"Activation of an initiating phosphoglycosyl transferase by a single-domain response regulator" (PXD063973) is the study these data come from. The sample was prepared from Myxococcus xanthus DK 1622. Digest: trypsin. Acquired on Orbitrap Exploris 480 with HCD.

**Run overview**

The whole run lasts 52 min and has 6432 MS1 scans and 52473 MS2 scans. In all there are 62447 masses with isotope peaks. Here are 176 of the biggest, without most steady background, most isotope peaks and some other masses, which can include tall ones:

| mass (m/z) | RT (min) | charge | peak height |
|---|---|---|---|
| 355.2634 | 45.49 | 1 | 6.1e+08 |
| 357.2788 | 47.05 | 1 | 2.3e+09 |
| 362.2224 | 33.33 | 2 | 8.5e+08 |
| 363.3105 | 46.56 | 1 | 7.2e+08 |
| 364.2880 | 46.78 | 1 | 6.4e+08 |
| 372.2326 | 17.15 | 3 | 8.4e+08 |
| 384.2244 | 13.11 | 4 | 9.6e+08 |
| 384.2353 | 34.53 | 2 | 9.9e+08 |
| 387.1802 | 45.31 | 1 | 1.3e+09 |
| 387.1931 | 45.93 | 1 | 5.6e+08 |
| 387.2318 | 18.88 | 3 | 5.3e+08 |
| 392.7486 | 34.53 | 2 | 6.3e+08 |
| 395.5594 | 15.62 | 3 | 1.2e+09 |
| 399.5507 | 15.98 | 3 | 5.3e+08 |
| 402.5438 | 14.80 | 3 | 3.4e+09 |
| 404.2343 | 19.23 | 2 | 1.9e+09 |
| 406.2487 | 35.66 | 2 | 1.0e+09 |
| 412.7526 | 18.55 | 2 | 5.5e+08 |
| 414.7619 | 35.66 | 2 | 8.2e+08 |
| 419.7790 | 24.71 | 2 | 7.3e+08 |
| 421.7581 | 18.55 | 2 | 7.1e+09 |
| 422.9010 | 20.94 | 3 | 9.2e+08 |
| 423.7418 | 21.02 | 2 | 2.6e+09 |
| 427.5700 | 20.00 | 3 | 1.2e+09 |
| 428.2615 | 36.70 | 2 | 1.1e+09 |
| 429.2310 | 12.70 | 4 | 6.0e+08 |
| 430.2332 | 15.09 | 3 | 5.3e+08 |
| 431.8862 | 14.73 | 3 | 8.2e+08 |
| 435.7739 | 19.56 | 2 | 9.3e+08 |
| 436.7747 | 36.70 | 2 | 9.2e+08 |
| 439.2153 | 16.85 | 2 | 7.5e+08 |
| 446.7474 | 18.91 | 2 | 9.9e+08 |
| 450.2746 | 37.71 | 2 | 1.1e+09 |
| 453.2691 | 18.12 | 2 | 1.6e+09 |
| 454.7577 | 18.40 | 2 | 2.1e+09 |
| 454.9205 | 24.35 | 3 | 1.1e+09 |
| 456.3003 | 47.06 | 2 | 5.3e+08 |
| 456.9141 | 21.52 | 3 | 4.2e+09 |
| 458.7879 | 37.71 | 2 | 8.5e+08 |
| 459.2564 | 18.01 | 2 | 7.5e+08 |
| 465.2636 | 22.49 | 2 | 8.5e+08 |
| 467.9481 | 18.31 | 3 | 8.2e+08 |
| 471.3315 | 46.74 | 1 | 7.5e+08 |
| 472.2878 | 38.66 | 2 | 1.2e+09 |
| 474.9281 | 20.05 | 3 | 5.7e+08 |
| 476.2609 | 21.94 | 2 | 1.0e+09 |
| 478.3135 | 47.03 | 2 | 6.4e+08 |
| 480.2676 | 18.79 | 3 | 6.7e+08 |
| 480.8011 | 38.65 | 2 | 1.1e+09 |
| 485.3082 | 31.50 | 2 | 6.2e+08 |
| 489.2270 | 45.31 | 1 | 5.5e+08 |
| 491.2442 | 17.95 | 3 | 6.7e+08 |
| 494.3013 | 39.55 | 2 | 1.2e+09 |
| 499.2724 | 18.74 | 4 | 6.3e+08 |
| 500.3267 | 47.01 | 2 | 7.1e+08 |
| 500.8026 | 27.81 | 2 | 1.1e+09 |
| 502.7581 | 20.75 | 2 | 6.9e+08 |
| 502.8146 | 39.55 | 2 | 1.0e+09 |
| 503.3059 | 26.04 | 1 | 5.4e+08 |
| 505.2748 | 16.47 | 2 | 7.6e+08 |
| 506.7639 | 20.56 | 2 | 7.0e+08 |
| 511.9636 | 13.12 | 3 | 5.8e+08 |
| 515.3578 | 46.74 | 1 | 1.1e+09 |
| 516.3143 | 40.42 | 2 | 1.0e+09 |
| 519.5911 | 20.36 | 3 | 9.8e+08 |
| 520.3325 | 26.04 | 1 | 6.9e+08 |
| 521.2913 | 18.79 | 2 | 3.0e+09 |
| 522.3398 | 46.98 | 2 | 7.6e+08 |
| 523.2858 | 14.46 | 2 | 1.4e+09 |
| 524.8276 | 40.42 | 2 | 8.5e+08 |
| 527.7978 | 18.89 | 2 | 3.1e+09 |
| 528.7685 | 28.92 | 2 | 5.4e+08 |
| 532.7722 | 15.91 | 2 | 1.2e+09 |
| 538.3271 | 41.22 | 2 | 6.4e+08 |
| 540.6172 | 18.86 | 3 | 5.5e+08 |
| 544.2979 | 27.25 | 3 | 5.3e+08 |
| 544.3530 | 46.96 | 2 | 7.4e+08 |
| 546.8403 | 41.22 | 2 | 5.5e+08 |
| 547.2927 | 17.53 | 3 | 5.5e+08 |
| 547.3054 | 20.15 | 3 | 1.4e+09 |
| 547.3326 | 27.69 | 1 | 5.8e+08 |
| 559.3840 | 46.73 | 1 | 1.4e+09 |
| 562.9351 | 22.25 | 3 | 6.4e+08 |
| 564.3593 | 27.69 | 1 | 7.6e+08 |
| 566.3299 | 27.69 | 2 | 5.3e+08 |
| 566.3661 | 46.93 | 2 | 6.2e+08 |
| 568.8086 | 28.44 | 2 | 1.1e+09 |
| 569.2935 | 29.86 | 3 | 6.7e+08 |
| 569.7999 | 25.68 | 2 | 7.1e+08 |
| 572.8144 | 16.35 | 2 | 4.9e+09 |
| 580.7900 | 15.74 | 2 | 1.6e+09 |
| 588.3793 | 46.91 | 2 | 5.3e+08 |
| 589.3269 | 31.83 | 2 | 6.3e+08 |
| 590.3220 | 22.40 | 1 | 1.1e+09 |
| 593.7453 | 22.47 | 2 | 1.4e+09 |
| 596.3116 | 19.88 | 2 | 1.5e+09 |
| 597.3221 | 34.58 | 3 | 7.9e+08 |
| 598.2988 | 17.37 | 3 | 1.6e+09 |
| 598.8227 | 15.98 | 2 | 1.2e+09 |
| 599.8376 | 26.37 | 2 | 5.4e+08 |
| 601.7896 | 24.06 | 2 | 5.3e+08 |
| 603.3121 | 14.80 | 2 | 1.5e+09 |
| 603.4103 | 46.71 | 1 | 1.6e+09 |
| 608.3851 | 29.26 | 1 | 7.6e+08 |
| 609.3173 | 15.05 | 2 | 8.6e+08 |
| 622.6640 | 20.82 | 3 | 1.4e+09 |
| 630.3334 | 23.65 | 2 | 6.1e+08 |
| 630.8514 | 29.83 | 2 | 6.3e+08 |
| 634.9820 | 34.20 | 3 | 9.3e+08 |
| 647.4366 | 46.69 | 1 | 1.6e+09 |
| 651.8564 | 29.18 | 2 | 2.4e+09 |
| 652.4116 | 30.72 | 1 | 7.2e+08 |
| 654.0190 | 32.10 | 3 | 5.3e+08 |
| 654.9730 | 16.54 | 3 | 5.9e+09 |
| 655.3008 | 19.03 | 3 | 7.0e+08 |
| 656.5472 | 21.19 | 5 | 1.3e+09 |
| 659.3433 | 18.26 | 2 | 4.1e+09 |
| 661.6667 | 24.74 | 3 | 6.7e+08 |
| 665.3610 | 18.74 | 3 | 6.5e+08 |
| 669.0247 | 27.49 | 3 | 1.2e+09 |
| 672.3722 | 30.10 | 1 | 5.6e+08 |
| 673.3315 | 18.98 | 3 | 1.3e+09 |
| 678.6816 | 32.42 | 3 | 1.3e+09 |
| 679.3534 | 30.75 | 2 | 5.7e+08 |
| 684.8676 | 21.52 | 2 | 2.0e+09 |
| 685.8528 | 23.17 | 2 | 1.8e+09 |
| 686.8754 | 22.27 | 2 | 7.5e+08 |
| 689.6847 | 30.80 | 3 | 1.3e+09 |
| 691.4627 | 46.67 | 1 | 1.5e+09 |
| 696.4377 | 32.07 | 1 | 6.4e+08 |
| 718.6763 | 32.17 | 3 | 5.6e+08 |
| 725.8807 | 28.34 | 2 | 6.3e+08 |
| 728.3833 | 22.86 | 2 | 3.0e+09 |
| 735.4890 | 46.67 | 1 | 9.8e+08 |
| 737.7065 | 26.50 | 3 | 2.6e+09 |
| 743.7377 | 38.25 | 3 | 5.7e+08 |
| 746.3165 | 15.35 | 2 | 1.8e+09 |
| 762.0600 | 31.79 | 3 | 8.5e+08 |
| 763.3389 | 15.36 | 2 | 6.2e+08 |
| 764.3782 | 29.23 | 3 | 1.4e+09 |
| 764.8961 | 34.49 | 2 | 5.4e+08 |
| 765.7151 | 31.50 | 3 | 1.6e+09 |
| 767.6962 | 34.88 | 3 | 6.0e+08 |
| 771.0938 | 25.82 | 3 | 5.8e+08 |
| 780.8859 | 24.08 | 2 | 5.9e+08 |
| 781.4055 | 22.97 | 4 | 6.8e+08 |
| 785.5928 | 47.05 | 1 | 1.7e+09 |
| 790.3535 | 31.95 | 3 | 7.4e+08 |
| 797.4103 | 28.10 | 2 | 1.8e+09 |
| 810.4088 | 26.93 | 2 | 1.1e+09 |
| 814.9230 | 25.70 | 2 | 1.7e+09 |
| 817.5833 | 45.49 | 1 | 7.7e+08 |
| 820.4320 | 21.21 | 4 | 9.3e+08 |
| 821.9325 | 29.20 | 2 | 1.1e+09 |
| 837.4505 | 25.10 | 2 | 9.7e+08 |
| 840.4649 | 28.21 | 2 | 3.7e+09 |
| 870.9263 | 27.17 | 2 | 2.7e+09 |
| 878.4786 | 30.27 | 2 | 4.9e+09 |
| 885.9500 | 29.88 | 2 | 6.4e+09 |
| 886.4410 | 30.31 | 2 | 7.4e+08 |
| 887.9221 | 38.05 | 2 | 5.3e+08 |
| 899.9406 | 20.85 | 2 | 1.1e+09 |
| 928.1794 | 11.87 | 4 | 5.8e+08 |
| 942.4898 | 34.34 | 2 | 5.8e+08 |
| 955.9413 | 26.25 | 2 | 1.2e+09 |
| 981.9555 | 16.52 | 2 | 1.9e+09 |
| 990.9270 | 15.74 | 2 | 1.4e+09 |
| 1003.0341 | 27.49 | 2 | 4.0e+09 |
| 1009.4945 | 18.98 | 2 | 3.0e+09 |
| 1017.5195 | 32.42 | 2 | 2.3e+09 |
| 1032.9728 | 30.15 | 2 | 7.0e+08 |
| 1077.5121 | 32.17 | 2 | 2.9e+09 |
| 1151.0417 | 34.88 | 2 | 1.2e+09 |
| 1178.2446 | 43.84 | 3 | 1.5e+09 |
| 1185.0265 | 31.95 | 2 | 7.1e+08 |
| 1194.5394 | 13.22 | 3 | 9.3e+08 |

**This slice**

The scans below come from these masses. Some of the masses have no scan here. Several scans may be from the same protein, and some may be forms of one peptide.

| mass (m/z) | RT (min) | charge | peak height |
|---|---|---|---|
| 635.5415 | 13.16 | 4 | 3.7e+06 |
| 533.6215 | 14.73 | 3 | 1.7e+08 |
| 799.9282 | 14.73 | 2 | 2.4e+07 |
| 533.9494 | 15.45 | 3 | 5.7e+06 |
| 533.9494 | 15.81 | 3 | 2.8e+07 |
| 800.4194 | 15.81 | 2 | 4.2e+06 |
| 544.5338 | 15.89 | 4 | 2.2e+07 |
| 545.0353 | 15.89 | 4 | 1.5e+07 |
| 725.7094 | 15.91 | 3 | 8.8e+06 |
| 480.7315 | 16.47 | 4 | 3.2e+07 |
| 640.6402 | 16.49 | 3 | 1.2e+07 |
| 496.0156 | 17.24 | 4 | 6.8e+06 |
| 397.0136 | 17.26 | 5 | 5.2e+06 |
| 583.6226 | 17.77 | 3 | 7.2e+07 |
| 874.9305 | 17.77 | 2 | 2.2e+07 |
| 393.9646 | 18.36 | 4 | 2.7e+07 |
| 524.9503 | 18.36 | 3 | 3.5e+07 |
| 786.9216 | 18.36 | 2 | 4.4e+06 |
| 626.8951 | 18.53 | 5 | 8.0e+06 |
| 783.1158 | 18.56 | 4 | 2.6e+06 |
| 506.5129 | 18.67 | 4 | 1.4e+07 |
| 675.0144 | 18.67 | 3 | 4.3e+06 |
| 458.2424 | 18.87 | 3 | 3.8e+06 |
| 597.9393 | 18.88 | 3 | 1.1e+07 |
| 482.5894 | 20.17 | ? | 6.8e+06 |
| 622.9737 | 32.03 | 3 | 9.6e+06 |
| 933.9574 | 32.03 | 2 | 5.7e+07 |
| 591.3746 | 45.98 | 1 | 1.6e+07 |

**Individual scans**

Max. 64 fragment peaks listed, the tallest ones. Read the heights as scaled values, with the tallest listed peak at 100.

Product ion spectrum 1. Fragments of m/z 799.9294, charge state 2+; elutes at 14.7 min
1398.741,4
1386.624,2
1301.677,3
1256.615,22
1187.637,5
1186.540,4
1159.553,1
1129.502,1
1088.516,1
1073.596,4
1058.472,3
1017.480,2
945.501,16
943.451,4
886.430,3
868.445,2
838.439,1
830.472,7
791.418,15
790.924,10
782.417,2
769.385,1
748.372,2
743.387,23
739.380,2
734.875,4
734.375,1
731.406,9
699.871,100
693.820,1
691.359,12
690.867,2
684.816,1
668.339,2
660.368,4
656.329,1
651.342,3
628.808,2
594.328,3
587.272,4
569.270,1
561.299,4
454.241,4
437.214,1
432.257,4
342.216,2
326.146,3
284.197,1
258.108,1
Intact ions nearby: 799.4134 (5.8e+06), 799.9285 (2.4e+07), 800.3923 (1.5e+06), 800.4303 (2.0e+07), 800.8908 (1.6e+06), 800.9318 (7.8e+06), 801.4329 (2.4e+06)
Peptide call: ISPNNKDVAVESVAR
How sure: 99%
Lower-ranked matches: none close
Peak identities:
432.26	y4
561.30	y5
660.37	y6
731.41	y7
830.47	y8
945.50	y9
1073.60	y10
1187.64	y11
594.33	y11++
1301.68	y12
651.34	y12++
1398.74	y13
699.87	y13++
743.39	y14++
769.39	b7
690.87	y13-H2O++
691.36	y13-NH3++
734.38	y14-H2O++
734.88	y14-NH3++
790.92	p-H2O++
791.42	p-NH3++
326.15	PNN internal
454.24	PNNK internal
569.27	PNNKD internal
668.34	PNNKDV internal

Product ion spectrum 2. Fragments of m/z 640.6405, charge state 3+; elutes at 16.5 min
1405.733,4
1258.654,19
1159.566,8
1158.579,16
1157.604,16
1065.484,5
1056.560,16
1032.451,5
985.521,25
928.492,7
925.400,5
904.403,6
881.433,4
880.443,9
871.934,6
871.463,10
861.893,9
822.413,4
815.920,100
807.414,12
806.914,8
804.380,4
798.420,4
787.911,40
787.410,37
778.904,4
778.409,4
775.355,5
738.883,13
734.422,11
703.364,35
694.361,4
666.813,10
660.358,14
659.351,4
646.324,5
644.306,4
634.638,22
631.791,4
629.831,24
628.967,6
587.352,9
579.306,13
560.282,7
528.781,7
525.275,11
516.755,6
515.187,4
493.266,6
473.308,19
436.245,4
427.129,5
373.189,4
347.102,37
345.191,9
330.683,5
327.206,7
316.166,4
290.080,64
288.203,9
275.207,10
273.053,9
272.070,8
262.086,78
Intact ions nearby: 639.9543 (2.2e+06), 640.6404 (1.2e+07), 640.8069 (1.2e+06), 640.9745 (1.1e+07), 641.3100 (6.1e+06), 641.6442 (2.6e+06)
Peptide call: C[+57.0215]EGPAFTTAGGHFNPTKK
How sure: 99%
Lower-ranked matches: none close
Peak identities:
275.21	y2
473.31	y4
587.35	y5
734.42	y6
436.25	y7++
928.49	y8
985.52	y9
493.27	y9++
1056.56	y10
528.78	y10++
1157.60	y11
579.31	y11++
1258.65	y12
629.83	y12++
1405.73	y13
703.36	y13++
738.88	y14++
787.41	y15++
525.28	y15+++
815.92	y16++
880.44	y17++
290.08	b2
347.10	b3
515.19	b5
694.36	y13-H2O++
778.41	y15-H2O++
778.90	y15-NH3++
806.91	y16-H2O++
807.41	y16-NH3++
871.93	y17-NH3++
272.07	b2-H2O
262.09	a2
634.64	p-H2O+++
316.17	PAF internal
373.19	GPAF internal
787.91	y15++ isotope

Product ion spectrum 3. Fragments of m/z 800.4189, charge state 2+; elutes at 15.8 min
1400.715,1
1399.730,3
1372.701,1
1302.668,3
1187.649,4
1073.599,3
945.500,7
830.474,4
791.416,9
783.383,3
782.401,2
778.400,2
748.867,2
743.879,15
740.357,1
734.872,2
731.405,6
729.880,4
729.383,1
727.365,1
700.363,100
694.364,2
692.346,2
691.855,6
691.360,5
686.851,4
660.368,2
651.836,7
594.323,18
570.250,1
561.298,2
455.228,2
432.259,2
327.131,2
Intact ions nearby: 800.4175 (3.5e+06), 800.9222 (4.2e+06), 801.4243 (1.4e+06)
Compared with scan 1, this peptide measures about 0.98 Da heavier. Recurring here: that scan's y5, y6, y7, y8, y9, y10, y11 and y11++. Moved by the same mass, divided by the ion's charge: that scan's y12 to 1302.67, y12++ to 651.84, y13 to 1399.73, y13++ to 700.36, y14++ to 743.88.
Peptide call: ISPN[+0.9840]NKDVAVESVAR
How sure: 99%
Lower-ranked matches: none close
Peak identities:
432.26	y4
561.30	y5
660.37	y6
731.41	y7
830.47	y8
945.50	y9
1073.60	y10
1187.65	y11
594.32	y11++
1302.67	y12
651.84	y12++
1399.73	y13
700.36	y13++
743.88	y14++
691.36	y13-H2O++
691.86	y13-NH3++
734.87	y14-H2O++
791.42	p-H2O++
327.13	PN[+0.9840]N internal
455.23	PN[+0.9840]NK internal
570.25	PN[+0.9840]NKD internal

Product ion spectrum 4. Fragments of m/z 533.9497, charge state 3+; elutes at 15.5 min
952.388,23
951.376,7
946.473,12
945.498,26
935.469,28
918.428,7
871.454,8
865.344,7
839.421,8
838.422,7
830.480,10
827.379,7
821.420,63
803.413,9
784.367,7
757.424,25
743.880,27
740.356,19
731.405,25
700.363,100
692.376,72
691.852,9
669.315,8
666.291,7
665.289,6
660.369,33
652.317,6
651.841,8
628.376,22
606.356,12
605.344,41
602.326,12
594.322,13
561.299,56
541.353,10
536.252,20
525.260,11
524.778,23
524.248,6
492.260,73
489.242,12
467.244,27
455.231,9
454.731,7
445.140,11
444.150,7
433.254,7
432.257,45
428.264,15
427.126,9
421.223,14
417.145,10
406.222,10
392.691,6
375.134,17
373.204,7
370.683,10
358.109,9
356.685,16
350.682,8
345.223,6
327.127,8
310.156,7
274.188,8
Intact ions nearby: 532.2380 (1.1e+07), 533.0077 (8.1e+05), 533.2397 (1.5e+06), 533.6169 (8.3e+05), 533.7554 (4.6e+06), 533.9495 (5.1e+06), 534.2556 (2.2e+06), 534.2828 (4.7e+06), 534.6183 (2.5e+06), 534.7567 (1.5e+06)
Same neutral mass as scan 3, at another charge and at about the same time. Recurring here: scan 3's y6, y7, y8, y9, y11++, y12++, y13++ and y14++.
Peptide call: ISPN[+0.9840]NKDVAVESVAR
How sure: 95%
Lower-ranked matches: ISPNN[+0.9840]KDVAVESVAR, probability 5%
The peaks do not settle the modification site.
Peak identities (best match):
345.22	y3
432.26	y4
561.30	y5
660.37	y6
731.41	y7
830.48	y8
945.50	y9
594.32	y11++
651.84	y12++
700.36	y13++
467.24	y13+++
743.88	y14++
691.85	y13-NH3++
669.32	PN[+0.9840]NKDV internal

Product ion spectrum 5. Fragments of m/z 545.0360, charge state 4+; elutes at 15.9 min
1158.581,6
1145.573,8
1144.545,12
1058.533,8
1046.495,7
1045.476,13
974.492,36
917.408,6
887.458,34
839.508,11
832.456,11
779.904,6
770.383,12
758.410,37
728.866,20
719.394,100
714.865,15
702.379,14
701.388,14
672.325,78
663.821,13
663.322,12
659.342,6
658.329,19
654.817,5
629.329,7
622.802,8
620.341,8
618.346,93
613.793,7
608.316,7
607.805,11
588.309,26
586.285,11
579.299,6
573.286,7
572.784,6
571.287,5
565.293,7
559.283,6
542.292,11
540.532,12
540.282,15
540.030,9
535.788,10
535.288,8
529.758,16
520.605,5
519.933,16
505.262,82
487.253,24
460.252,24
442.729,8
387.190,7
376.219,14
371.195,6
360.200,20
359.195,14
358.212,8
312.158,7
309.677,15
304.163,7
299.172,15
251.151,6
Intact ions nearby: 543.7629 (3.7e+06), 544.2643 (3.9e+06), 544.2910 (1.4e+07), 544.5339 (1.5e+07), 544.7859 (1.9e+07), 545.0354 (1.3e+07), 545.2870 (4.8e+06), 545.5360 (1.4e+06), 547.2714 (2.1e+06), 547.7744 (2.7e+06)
Peptide call: AQVKDSEGKDVGEITLEQTK via the M+2 peak
How sure: 99%
Lower-ranked matches: none close
Peak identities:
376.22	y3
505.26	y4
618.35	y5
309.68	y5++
719.39	y6
360.20	y6++
659.34	y18+++
299.17	b3
542.29	b5
629.33	b6
529.76	b10++
579.30	b11++
607.81	b12++
672.33	b13++
728.87	b14++
519.93	b15+++
358.21	y3-H2O
359.20	y3-NH3
487.25	y4-H2O
701.39	y6-H2O
608.32	y11-NH3++
663.32	b13-H2O++
663.82	b13-NH3++
770.38	b15-H2O++
540.03	p-H2O++++
540.28	p-NH3++++
371.20	LEQ internal
540.53	p-NH3++++ isotope

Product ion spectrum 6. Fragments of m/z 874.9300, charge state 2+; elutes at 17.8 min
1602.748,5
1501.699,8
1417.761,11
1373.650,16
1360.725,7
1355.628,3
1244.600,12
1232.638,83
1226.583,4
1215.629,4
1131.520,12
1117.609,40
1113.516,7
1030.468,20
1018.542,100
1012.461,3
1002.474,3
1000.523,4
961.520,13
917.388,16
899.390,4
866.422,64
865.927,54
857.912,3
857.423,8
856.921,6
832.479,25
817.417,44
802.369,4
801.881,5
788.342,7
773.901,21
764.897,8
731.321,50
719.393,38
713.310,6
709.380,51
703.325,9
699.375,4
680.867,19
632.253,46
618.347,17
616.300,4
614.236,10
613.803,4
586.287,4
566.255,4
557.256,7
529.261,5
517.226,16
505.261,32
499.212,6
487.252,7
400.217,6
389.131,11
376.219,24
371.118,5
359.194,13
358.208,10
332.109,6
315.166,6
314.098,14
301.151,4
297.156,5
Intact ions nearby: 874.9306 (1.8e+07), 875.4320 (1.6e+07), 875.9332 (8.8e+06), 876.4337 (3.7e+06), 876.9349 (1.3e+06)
Peptide call: DSEGKDVGEITLEQTK
How sure: 99%
Lower-ranked matches: none close
Peak identities:
376.22	y3
505.26	y4
618.35	y5
719.39	y6
832.48	y7
961.52	y8
1018.54	y9
1117.61	y10
1232.64	y11
1360.73	y12
680.87	y12++
1417.76	y13
709.38	y13++
773.90	y14++
817.42	y15++
332.11	b3
389.13	b4
517.23	b5
632.25	b6
731.32	b7
788.34	b8
917.39	b9
1030.47	b10
1131.52	b11
1244.60	b12
1373.65	b13
1501.70	b14
1602.75	b15
801.88	b15++
358.21	y3-H2O
359.19	y3-NH3
487.25	y4-H2O
1000.52	y9-H2O
764.90	y14-H2O++
314.10	b3-H2O
371.12	b4-H2O
499.21	b5-H2O
614.24	b6-H2O
713.31	b7-H2O
1012.46	b10-H2O
557.26	b11-H2O++
1226.58	b12-H2O
613.80	b12-H2O++
1355.63	b13-H2O
703.33	a7
1002.47	a10
865.93	p-H2O++
866.42	p-NH3++
297.16	EGK-H2O internal
301.15	GKD internal
315.17	EGK internal
400.22	GKDV internal

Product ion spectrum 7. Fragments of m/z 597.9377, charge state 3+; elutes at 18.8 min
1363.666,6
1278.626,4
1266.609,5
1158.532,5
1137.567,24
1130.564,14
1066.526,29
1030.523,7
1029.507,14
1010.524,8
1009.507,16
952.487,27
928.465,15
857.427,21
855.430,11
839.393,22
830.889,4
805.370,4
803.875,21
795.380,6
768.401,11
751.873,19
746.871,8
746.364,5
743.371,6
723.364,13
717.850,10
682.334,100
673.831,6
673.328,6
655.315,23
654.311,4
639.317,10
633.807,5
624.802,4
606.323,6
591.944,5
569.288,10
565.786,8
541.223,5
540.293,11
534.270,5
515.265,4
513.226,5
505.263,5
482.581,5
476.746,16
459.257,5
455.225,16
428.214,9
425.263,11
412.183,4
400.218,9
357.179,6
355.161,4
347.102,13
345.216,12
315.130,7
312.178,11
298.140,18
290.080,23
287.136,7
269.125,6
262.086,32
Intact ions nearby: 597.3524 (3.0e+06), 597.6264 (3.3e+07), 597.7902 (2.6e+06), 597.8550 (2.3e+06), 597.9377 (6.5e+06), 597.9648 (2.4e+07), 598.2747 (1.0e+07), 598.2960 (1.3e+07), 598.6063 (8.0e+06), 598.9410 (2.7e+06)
Relative to scan 2, this peptide measures about 128.11 Da lighter. Shared peaks include that scan's b2 and b3. Moved by the same mass, divided by the ion's charge: that scan's y6 to 606.32 (y5 here), y9 to 857.43 (y8 here), y10 to 928.47 (y9 here), y11 to 1029.51 (y10 here), y11++ to 515.27 (y10++ here).
Peptide call: C[+57.0215]EGPAFTTAGGHFNPTK
How sure: 90%
Lower-ranked matches: none close
Peak identities:
345.22	y3
459.26	y4
606.32	y5
857.43	y8
928.47	y9
1029.51	y10
515.27	y10++
1130.56	y11
565.79	y11++
639.32	y12++
723.36	y14++
751.87	y15++
290.08	b2
347.10	b3
262.09	a2
591.94	p-H2O+++
287.14	TAGG internal
355.16	EGPA internal
Another precursor seems to contribute: LANGAPEAGGPSLDDIHR/3 at m/z 597.30, with y2 312.18, y3 425.26, y5 655.32, y6 768.40, y7 855.43, y8 952.49, y9 1009.51, y10 1066.53, y11 1137.57, y12 1266.61, y13 1363.67

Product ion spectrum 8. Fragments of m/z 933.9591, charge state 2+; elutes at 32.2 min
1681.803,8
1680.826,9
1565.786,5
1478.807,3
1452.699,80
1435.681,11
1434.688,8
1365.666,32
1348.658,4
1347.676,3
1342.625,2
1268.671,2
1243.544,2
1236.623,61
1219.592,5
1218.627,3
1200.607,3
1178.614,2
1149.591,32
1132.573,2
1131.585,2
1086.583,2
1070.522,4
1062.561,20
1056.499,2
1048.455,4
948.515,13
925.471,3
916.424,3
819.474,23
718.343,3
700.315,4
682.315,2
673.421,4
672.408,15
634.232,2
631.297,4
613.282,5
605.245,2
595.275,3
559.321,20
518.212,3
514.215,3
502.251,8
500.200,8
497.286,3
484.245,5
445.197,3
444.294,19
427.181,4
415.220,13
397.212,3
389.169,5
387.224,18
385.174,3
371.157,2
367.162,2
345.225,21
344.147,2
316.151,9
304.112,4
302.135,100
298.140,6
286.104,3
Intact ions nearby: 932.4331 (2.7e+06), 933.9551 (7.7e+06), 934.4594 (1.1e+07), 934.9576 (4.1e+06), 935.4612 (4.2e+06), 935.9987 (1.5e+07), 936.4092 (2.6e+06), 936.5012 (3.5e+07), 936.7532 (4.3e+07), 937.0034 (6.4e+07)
Peptide call: SVDISESSNEFLDVVAR
How sure: 99%
Lower-ranked matches: none close
Peak identities:
345.23	y3
444.29	y4
559.32	y5
672.41	y6
819.47	y7
948.52	y8
1062.56	y9
1149.59	y10
1236.62	y11
1365.67	y12
1452.70	y13
1565.79	y14
302.14	b3
415.22	b4
502.25	b5
631.30	b6
1131.59	y10-H2O
1132.57	y10-NH3
1219.59	y11-NH3
1434.69	y13-H2O
1435.68	y13-NH3
718.34	y13-NH3++
397.21	b4-H2O
484.25	b5-H2O
613.28	b6-H2O
700.32	b7-H2O
387.22	a4
286.10	SES-H2O internal
298.14	DIS-H2O internal
304.11	SES internal
316.15	DIS internal
445.20	DISE internal

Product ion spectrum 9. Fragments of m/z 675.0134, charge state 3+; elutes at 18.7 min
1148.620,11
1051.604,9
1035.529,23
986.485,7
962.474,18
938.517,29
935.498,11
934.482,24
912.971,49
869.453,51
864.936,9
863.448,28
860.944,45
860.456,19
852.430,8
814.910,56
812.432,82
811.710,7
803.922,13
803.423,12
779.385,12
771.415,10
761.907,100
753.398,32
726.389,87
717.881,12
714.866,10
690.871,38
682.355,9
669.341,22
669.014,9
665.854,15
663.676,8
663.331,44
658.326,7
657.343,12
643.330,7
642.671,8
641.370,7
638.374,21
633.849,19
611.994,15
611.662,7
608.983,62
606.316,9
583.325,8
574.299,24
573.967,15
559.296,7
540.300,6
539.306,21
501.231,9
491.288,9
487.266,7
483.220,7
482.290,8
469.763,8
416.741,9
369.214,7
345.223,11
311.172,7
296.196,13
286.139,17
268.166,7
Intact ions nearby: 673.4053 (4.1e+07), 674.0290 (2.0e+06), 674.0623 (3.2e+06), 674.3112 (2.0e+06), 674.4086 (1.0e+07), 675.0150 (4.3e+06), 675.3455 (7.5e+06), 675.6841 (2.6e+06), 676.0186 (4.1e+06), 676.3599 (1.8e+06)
Peptide call: GDLNTAANTNLGKDVGHLGR
How sure: 99%
Lower-ranked matches: none close
Peak identities:
345.22	y3
539.31	y5
638.37	y6
753.40	y7
938.52	y9
469.76	y9++
1051.60	y10
583.33	y11++
633.85	y12++
690.87	y13++
726.39	y14++
761.91	y15++
812.43	y16++
869.45	y17++
286.14	b3
501.23	b5
1148.62	y11-NH3
682.36	y13-NH3++
717.88	y14-NH3++
803.42	y16-H2O++
803.92	y16-NH3++
860.94	y17-NH3++
483.22	b5-H2O
669.01	p-H2O+++
669.34	p-NH3+++

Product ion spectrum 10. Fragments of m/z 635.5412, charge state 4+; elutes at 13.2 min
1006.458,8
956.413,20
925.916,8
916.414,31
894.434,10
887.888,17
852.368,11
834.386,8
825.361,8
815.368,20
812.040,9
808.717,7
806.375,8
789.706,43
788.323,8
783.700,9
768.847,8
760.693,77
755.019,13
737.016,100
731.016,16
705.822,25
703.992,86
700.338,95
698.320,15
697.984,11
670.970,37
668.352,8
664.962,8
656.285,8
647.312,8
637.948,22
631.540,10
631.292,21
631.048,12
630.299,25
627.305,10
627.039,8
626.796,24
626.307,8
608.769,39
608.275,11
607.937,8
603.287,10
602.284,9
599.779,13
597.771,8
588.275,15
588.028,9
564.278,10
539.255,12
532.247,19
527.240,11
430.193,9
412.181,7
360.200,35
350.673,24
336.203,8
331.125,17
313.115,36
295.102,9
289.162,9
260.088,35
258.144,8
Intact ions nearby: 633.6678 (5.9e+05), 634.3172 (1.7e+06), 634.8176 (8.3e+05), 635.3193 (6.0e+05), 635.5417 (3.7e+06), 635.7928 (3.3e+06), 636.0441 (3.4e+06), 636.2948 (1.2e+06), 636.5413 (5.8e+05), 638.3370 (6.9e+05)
Peptide call: DGSAVVVHAKEDDYHTDPAGDAGGR
How sure: 99%
Lower-ranked matches: none close
Peak identities:
289.16	y3
360.20	y4
532.25	y6
603.29	y7
700.34	y8
350.67	y8++
815.37	y9
916.41	y10
527.24	y11++
608.77	y12++
788.32	y15++
852.37	y16++
887.89	y17++
956.41	y18++
637.95	y18+++
670.97	y19+++
703.99	y20+++
737.02	y21+++
760.69	y22+++
789.71	y23+++
808.72	y24+++
260.09	b3
331.13	b4
430.19	b5
313.12	b4-H2O
412.18	b5-H2O
631.29	p-NH3++++
258.14	KE internal
336.20	VVH internal
631.54	p-NH3++++ isotope

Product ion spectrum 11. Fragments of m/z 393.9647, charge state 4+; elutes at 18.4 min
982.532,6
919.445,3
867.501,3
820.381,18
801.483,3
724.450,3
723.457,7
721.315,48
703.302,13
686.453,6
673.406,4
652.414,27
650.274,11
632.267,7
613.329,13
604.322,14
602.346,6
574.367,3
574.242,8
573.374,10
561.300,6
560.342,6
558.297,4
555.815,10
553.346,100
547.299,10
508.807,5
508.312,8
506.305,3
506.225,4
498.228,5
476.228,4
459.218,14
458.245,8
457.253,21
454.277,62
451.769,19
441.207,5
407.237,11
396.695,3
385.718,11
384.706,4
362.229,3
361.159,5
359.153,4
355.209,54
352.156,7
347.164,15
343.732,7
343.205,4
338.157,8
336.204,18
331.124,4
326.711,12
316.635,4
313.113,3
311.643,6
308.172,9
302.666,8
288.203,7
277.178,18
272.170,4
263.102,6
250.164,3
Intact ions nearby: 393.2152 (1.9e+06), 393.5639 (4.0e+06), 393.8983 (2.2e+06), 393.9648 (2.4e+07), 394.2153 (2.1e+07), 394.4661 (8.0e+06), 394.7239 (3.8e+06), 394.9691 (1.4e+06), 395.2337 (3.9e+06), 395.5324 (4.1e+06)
Peptide call: SLFDKDGSAVVVHAK
How sure: 99%
Lower-ranked matches: none close
Peak identities:
355.21	y3
454.28	y4
553.35	y5
277.18	y5++
652.41	y6
326.71	y6++
723.46	y7
362.23	y7++
867.50	y9
982.53	y10
555.82	y11++
613.33	y12++
458.25	y13+++
547.30	y11-NH3++
604.32	y12-H2O++
263.10	FD internal
308.17	VHA internal
331.12	DGSA internal
336.20	VVH internal
359.15	DKD internal
407.24	VVHA internal
506.23	FDKD internal

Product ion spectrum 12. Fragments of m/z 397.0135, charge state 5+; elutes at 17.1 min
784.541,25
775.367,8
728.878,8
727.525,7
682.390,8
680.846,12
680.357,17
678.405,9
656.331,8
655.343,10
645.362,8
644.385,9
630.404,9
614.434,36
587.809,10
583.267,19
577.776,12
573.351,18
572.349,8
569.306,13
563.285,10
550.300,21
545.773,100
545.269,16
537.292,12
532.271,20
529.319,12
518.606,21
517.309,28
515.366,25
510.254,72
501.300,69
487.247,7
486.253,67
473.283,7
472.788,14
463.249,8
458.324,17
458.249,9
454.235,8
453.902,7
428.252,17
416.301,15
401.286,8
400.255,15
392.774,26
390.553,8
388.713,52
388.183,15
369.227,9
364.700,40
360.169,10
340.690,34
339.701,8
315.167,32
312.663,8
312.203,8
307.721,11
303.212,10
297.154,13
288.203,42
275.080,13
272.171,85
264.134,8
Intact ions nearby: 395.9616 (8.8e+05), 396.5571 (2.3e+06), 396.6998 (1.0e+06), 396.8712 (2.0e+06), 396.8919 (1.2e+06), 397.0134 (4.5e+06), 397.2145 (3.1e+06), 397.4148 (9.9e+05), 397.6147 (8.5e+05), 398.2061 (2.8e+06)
Peptide call: LSNLPPGQHAFHIHEVGK
How sure: 90%
Lower-ranked matches: none close
Peak identities:
569.31	y5
682.39	y6
587.81	y10++
680.36	y12++
453.90	y12+++
728.88	y13++
486.25	y13+++
518.61	y14+++
315.17	b3
428.25	b4
297.15	b3-H2O
400.26	a4
454.24	y12+++ isotope
Another precursor seems to contribute: GEGC[+57.0215]GIVVLKR/3 at m/z 396.56, with y2 303.21, y3 416.30, y4 515.37, y5 614.43, y6 727.53, y7 784.54

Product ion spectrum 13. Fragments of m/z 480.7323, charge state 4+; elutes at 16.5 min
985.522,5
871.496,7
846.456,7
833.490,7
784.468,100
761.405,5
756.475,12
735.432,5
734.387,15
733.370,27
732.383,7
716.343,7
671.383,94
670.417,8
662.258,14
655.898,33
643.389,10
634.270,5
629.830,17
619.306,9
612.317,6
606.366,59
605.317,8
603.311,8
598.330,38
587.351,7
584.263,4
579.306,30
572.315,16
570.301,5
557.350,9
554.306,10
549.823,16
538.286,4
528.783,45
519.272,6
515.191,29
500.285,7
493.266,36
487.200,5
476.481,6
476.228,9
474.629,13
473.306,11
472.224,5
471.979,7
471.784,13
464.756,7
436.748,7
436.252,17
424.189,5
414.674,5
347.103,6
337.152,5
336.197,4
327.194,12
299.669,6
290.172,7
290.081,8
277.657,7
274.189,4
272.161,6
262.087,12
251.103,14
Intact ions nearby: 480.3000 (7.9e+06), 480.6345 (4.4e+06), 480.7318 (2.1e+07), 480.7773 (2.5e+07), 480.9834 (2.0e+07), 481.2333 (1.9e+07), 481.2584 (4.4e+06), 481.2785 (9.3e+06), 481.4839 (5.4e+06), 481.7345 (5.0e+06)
Same neutral mass as scan 2, at another charge and at about the same time. Shared peaks include scan 2's b5, y4, y5, y9, y9++, y10++, y11++ and y12++.
Peptide call: C[+57.0215]EGPAFTTAGGHFNPTKK
How sure: 99%
Lower-ranked matches: none close
Peak identities:
473.31	y4
587.35	y5
464.76	y8++
985.52	y9
493.27	y9++
528.78	y10++
579.31	y11++
629.83	y12++
290.08	b2
347.10	b3
515.19	b5
662.26	b6
570.30	y11-H2O++
262.09	a2
487.20	a5
476.23	p-H2O++++
476.48	p-NH3++++

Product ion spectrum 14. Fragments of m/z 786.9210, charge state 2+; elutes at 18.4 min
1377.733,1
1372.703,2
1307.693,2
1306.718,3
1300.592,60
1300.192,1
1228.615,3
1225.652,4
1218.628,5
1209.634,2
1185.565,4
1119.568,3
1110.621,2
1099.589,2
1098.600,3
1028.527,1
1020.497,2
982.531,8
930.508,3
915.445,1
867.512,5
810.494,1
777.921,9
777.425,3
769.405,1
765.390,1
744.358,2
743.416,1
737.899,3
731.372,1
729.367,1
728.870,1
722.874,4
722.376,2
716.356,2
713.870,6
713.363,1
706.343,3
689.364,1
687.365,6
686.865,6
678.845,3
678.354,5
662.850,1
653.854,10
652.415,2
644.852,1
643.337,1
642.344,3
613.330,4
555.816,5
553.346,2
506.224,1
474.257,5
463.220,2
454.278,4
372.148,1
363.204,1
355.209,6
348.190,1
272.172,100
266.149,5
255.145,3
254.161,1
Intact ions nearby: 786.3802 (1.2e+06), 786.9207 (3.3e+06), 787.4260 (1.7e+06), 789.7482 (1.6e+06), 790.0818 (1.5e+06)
Same neutral mass as scan 11, in a different charge state and at about the same time. Shared peaks include that scan's y3, y4, y5, y6, y9, y10, y11++ and y12++.
Peptide call: SLFDKDGSAVVVHAK
How sure: 99%
Lower-ranked matches: none close
Peak identities:
355.21	y3
454.28	y4
553.35	y5
652.42	y6
810.49	y8
867.51	y9
982.53	y10
1110.62	y11
555.82	y11++
1225.65	y12
613.33	y12++
1372.70	y13
686.87	y13++
743.42	y14++
348.19	b3
463.22	b4
706.34	b6
1020.50	b10
1119.57	b11
1218.63	b12
678.35	b13++
713.87	b14++
777.92	p-H2O++
506.22	FDKD internal
687.37	y13++ isotope

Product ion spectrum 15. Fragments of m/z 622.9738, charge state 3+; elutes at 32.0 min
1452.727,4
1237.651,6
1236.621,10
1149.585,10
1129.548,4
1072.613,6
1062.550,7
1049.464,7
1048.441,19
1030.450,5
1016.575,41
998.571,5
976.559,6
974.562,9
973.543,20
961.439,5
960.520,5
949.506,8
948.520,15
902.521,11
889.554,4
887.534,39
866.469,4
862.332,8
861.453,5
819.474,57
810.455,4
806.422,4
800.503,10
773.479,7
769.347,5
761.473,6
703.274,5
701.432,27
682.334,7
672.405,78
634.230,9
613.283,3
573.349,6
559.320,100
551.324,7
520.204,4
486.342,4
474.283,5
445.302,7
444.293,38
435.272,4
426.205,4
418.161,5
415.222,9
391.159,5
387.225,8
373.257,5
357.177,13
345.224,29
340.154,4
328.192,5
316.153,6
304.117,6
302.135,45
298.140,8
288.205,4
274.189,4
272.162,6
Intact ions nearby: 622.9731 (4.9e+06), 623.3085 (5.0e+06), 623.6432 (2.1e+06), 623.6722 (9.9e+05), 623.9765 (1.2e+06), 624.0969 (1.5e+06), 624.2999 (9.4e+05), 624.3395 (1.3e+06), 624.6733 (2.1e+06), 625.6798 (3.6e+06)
The same neutral mass as scan 8, at another charge and at about the same time. The peaks in common include scan 8's y4, y5, y6, y7, y8, y9, y10 and y11.
Peptide call: SVDISESSNEFLDVVAR
How sure: 99%
Lower-ranked matches: none close
Peak identities:
345.22	y3
444.29	y4
559.32	y5
672.41	y6
819.47	y7
948.52	y8
1062.55	y9
1149.59	y10
1236.62	y11
302.14	b3
415.22	b4
1048.44	b10
613.28	b6-H2O
387.23	a4
298.14	DIS-H2O internal
304.12	SES internal
316.15	DIS internal
391.16	NEF internal
Another precursor seems to contribute: TAVAESLVWLR/2 at m/z 622.85, with b3 272.16, y2 288.21, y3 474.28, y4 573.35, y8 973.54, y9 1072.61

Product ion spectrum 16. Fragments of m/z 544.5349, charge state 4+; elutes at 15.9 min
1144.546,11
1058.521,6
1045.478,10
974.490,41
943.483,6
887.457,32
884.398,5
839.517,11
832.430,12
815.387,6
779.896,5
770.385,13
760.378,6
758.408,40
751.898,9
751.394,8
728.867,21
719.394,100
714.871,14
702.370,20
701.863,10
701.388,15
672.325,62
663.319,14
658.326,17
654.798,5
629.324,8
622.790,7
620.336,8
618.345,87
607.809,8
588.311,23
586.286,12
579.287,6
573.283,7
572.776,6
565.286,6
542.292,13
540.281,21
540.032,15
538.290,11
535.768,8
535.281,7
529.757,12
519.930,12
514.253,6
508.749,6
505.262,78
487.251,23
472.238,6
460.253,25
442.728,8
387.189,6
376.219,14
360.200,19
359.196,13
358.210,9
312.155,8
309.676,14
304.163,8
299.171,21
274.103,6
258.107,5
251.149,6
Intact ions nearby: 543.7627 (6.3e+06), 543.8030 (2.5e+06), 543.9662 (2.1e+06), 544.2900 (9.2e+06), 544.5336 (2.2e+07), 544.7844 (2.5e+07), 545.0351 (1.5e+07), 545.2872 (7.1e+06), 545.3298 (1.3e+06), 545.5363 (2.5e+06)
Relative to scan 6, the neutral mass is about 426.27 Da heavier. Shared peaks include scan 6's y3, y4, y5 and y6. Moved by the same mass: that scan's b4 to 815.39 (b8 here), b5 to 943.48 (b9 here).
Peptide call: AQVKDSEGKDVGEITLEQTK
How sure: 99%
Lower-ranked matches: none close
Peak identities:
376.22	y3
505.26	y4
618.35	y5
309.68	y5++
719.39	y6
360.20	y6++
299.17	b3
542.29	b5
629.32	b6
815.39	b8
943.48	b9
529.76	b10++
607.81	b12++
672.33	b13++
728.87	b14++
519.93	b15+++
358.21	y3-H2O
359.20	y3-NH3
487.25	y4-H2O
701.39	y6-H2O
702.37	y6-NH3
663.32	b13-H2O++
770.39	b15-H2O++
540.03	p-H2O++++
540.28	p-NH3++++
258.11	EQ internal
274.10	SEG internal
472.24	TLEQ internal
Another precursor seems to contribute: ISEGLQGVER/2 at m/z 544.29, with y2 304.16, b4 387.19, y4 460.25, y5 588.31, y8 887.46, y9 974.49

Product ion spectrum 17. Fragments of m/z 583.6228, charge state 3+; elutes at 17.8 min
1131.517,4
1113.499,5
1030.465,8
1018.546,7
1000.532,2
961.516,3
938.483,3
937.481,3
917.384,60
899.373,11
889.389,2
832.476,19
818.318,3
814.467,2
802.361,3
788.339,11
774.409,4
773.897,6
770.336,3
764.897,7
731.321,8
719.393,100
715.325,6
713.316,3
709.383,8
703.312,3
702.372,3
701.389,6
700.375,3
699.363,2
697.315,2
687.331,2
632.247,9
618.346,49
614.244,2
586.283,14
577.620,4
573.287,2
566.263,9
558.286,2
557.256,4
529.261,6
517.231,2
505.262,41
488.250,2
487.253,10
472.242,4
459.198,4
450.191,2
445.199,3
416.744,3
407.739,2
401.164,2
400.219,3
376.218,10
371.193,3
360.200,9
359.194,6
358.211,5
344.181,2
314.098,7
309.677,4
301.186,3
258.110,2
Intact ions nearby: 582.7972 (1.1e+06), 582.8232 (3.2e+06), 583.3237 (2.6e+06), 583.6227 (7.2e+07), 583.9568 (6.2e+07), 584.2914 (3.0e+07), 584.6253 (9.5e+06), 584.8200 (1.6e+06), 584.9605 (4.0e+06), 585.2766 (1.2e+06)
The same neutral mass as scan 6, in a different charge state and at about the same time. Recurring here: scan 6's y4, y5, y6, y7, y8, y9, y13++ and y14++.
Peptide call: DSEGKDVGEITLEQTK
How sure: 99%
Lower-ranked matches: none close
Peak identities:
376.22	y3
505.26	y4
618.35	y5
309.68	y5++
719.39	y6
360.20	y6++
832.48	y7
416.74	y7++
961.52	y8
1018.55	y9
709.38	y13++
773.90	y14++
517.23	b5
632.25	b6
731.32	b7
788.34	b8
917.38	b9
459.20	b9++
1030.47	b10
1131.52	b11
566.26	b11++
687.33	b13++
358.21	y3-H2O
359.19	y3-NH3
487.25	y4-H2O
701.39	y6-H2O
702.37	y6-NH3
814.47	y7-H2O
407.74	y7-H2O++
1000.53	y9-H2O
700.38	y13-H2O++
764.90	y14-H2O++
314.10	b3-H2O
614.24	b6-H2O
713.32	b7-H2O
770.34	b8-H2O
899.37	b9-H2O
450.19	b9-H2O++
1113.50	b11-H2O
557.26	b11-H2O++
889.39	a9
577.62	p-H2O+++
258.11	EQ internal
344.18	EIT internal
371.19	LEQ internal
400.22	GKDV internal
401.16	DVGE internal
472.24	TLEQ internal

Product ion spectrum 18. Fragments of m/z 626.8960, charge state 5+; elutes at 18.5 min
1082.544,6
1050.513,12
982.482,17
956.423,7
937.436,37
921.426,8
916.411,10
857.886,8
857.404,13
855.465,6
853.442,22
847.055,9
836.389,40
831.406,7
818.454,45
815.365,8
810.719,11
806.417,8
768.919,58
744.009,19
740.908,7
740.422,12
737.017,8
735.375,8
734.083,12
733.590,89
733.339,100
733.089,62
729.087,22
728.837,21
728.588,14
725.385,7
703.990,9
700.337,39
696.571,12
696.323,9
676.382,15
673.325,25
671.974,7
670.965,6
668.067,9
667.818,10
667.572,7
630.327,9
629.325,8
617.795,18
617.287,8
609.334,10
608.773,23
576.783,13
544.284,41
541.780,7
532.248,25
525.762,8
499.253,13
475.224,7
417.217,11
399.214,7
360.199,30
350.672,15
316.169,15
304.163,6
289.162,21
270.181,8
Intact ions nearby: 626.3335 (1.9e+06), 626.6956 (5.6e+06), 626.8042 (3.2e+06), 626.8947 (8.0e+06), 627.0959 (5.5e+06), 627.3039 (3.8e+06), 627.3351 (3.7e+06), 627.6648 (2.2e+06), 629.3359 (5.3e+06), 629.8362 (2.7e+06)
Peptide call: SLFDKDGSAVVVHAKEDDYHTDPAGDAGGR via the M+1 peak
How sure: 90%
Lower-ranked matches: none close
Peak identities:
289.16	y3
360.20	y4
475.22	y5
532.25	y6
700.34	y8
350.67	y8++
815.37	y9
916.41	y10
608.77	y12++
956.42	y18++
670.97	y19+++
703.99	y20+++
737.02	y21+++
847.06	y25+++
921.43	b9
810.72	b22+++
768.92	b15-H2O++
270.18	AVV internal

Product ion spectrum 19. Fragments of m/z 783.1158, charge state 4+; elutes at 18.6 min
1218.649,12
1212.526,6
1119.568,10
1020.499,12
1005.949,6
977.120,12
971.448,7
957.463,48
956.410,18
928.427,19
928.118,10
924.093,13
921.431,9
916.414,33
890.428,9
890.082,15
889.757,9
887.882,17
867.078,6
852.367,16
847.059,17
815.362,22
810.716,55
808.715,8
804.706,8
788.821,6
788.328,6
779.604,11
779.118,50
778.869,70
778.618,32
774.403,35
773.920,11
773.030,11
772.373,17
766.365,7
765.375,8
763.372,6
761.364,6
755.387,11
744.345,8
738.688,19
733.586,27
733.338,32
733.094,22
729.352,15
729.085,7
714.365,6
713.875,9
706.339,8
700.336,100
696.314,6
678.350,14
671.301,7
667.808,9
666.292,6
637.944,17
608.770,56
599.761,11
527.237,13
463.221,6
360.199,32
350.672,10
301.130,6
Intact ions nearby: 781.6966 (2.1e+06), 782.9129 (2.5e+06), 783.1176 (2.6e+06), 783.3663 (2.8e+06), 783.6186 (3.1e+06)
Compared with scan 10, this peptide measures about 590.30 Da heavier. The peaks in common include that scan's y11++, y12++, y15++, y16++, y17++, y18++, y18+++ and y24+++. Shifted by that mass: that scan's b4 to 921.43 (b9 here), b5 to 1020.50 (b10 here).
Peptide call: SLFDKDGSAVVVHAKEDDYHTDPAGDAGGR
How sure: 99%
Lower-ranked matches: none close
Peak identities:
360.20	y4
700.34	y8
350.67	y8++
815.36	y9
916.41	y10
527.24	y11++
608.77	y12++
666.29	y13++
788.33	y15++
852.37	y16++
887.88	y17++
956.41	y18++
637.94	y18+++
1005.95	y19++
808.72	y24+++
847.06	y25+++
889.76	y26+++
977.12	y28+++
733.09	y28++++
761.36	y29++++
463.22	b4
706.34	b6
763.37	b7
921.43	b9
1020.50	b10
1119.57	b11
1218.65	b12
678.35	b13++
713.88	b14++
957.46	b18++
738.69	b20+++
772.37	b21+++
810.72	b22+++
924.09	b26+++
599.76	y12-H2O++
778.62	p-H2O++++
778.87	p-NH3++++
301.13	YH internal
733.34	y28++++ isotope
733.59	y28++++ 2nd isotope
779.12	p-NH3++++ isotope

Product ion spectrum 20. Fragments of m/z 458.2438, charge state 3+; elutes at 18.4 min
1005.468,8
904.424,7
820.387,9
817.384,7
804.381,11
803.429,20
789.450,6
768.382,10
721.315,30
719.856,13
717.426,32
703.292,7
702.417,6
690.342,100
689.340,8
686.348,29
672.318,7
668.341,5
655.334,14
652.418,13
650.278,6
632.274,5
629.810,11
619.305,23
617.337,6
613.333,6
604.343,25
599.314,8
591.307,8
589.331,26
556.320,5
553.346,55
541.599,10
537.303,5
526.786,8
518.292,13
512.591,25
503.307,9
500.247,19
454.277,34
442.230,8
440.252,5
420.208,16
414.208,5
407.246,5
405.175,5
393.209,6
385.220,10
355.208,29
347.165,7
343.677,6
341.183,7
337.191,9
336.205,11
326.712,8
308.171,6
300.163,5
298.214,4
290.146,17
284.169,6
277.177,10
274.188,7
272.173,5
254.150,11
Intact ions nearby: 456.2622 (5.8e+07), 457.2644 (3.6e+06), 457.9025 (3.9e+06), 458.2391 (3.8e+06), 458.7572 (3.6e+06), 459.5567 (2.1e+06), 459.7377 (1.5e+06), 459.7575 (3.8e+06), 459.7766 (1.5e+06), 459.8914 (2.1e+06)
Against scan 14, this peptide measures about 200.12 Da lighter. The peaks in common include scan 14's y3, y4, y5, y6 and y12++. Moved by the same mass: that scan's b10 to 820.39 (b8 here).
Peptide call: FDKDGSAVVVHAK
How sure: 99%
Lower-ranked matches: none close
Peak identities:
355.21	y3
454.28	y4
553.35	y5
277.18	y5++
652.42	y6
326.71	y6++
613.33	y12++
650.28	b6
721.32	b7
820.39	b8
632.27	b6-H2O
298.21	VVV internal
308.17	VHA internal
336.21	VVH internal

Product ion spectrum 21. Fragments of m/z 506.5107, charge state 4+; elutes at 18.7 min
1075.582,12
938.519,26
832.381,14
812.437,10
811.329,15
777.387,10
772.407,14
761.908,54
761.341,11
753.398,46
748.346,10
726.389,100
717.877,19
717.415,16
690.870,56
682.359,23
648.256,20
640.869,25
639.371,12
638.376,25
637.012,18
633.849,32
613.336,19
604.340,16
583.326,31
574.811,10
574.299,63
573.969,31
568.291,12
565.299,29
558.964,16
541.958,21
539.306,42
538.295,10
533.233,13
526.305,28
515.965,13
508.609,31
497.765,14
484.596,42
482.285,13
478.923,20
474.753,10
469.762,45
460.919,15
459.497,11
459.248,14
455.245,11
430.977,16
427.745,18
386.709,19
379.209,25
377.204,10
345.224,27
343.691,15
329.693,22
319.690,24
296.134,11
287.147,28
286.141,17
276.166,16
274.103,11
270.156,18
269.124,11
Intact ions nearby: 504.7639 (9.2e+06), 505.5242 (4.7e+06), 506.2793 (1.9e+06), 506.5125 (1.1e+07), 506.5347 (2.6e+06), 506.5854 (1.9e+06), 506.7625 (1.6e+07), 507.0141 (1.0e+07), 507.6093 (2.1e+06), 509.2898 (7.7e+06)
Same neutral mass as scan 9, in a different charge state and at about the same time. Shared peaks include that scan's y9, y9++, y11++, y12++, y13++, y14++, y15++ and y16++.
Peptide call: GDLNTAANTNLGKDVGHLGR
How sure: 90%
Lower-ranked matches: none close
Peak identities:
345.22	y3
482.29	y4
539.31	y5
270.16	y5++
638.38	y6
319.69	y6++
753.40	y7
377.20	y7++
938.52	y9
469.76	y9++
526.31	y10++
583.33	y11++
633.85	y12++
690.87	y13++
460.92	y13+++
726.39	y14++
484.60	y14+++
761.91	y15++
812.44	y16++
541.96	y16+++
286.14	b3
574.81	y11-NH3++
682.36	y13-NH3++
717.88	y14-NH3++
Another precursor seems to contribute: HGAHLGIALDGDADR/3 at m/z 506.58, with y5 533.23, y6 648.26, y7 761.34, y8 832.38

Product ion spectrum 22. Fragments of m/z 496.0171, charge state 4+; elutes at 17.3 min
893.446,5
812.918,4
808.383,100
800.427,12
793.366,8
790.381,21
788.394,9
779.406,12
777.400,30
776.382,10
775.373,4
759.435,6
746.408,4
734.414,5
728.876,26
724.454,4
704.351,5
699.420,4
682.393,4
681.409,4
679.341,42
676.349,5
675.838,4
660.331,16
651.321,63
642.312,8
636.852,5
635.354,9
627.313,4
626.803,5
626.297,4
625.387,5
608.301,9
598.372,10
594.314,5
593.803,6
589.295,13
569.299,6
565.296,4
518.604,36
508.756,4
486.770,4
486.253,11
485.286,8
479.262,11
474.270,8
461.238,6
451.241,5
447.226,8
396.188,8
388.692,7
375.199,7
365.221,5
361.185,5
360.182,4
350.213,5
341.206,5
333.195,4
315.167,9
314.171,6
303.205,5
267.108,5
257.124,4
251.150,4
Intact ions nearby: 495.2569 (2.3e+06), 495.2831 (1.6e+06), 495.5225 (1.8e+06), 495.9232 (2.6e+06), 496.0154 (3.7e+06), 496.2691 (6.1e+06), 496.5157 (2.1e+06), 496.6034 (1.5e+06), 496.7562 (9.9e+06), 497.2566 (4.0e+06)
The same neutral mass as scan 12, in a different charge state and at about the same time. Shared peaks include that scan's b3, y5, y6, y13++, y13+++ and y14+++.
Peptide call: LSNLPPGQHAFHIHEVGK
How sure: 90%
Lower-ranked matches: none close
Peak identities:
303.21	y3
569.30	y5
682.39	y6
728.88	y13++
486.25	y13+++
777.40	y14++
518.60	y14+++
594.31	y16+++
315.17	b3
Another precursor seems to contribute: ALEAENFAK/2 at m/z 496.76, with b3 314.17, y3 365.22, y4 479.26, y5 608.30, y6 679.34, y7 808.38

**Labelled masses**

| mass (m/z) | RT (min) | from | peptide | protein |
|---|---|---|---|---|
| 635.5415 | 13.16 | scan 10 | DGSAVVVHAKEDDYHTDPAGDAGGR | sodC |
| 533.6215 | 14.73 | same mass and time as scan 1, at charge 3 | ISPNNKDVAVESVAR | Transporter, MotA/TolQ/ExbB proton channel family (Q1DCB8) |
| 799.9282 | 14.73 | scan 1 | ISPNNKDVAVESVAR | Transporter, MotA/TolQ/ExbB proton channel family (Q1DCB8) |
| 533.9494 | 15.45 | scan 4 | ISPN[+0.9840]NKDVAVESVAR (site uncertain) | Transporter, MotA/TolQ/ExbB proton channel family (Q1DCB8) |
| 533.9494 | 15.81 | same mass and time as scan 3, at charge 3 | ISPN[+0.9840]NKDVAVESVAR | Transporter, MotA/TolQ/ExbB proton channel family (Q1DCB8) |
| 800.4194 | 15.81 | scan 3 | ISPN[+0.9840]NKDVAVESVAR | Transporter, MotA/TolQ/ExbB proton channel family (Q1DCB8) |
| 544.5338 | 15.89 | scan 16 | AQVKDSEGKDVGEITLEQTK | sodC |
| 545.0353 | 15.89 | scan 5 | AQVKDSEGKDVGEITLEQTK via the M+2 peak | sodC |
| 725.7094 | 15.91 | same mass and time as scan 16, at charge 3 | AQVKDSEGKDVGEITLEQTK | sodC |
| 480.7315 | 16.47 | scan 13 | C[+57.0215]EGPAFTTAGGHFNPTKK | sodC |
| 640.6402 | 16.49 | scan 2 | C[+57.0215]EGPAFTTAGGHFNPTKK | sodC |
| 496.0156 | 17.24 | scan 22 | LSNLPPGQHAFHIHEVGK | sodC |
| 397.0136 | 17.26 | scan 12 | LSNLPPGQHAFHIHEVGK | sodC |
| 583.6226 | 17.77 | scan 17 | DSEGKDVGEITLEQTK | sodC |
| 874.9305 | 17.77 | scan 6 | DSEGKDVGEITLEQTK | sodC |
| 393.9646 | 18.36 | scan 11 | SLFDKDGSAVVVHAK | sodC |
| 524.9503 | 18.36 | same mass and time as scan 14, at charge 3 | SLFDKDGSAVVVHAK | sodC |
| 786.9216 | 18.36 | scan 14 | SLFDKDGSAVVVHAK | sodC |
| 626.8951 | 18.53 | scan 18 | SLFDKDGSAVVVHAKEDDYHTDPAGDAGGR via the M+1 peak | sodC |
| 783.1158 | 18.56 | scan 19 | SLFDKDGSAVVVHAKEDDYHTDPAGDAGGR | sodC |
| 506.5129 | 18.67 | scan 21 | GDLNTAANTNLGKDVGHLGR | Transporter, MotA/TolQ/ExbB proton channel family (Q1DCB8) |
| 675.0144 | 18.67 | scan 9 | GDLNTAANTNLGKDVGHLGR | Transporter, MotA/TolQ/ExbB proton channel family (Q1DCB8) |
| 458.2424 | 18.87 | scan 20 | FDKDGSAVVVHAK | sodC |
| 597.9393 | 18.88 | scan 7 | C[+57.0215]EGPAFTTAGGHFNPTK | sodC |
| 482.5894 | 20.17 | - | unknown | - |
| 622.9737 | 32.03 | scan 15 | SVDISESSNEFLDVVAR | Transporter, MotA/TolQ/ExbB proton channel family (Q1DCB8) |
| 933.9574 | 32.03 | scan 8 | SVDISESSNEFLDVVAR | Transporter, MotA/TolQ/ExbB proton channel family (Q1DCB8) |
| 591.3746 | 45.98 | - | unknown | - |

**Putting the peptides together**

- Scans 1, 3, 4, 8, 9, 15 and 21: 3 peptides of Transporter, MotA/TolQ/ExbB proton channel family (MXAN_1448, Q1DCB8). These scans cover residues 62-81, 92-106 and 199-215 of its 227 residues.
- Scans 2, 5, 6, 7, 10, 11, 12, 13, 14, 16, 17, 18, 19, 20 and 22: 9 peptides of Superoxide dismutase [Cu-Zn] (sodC, Q1D024). These scans cover residues 51-70, 79-114 and 154-183 of its 192 residues.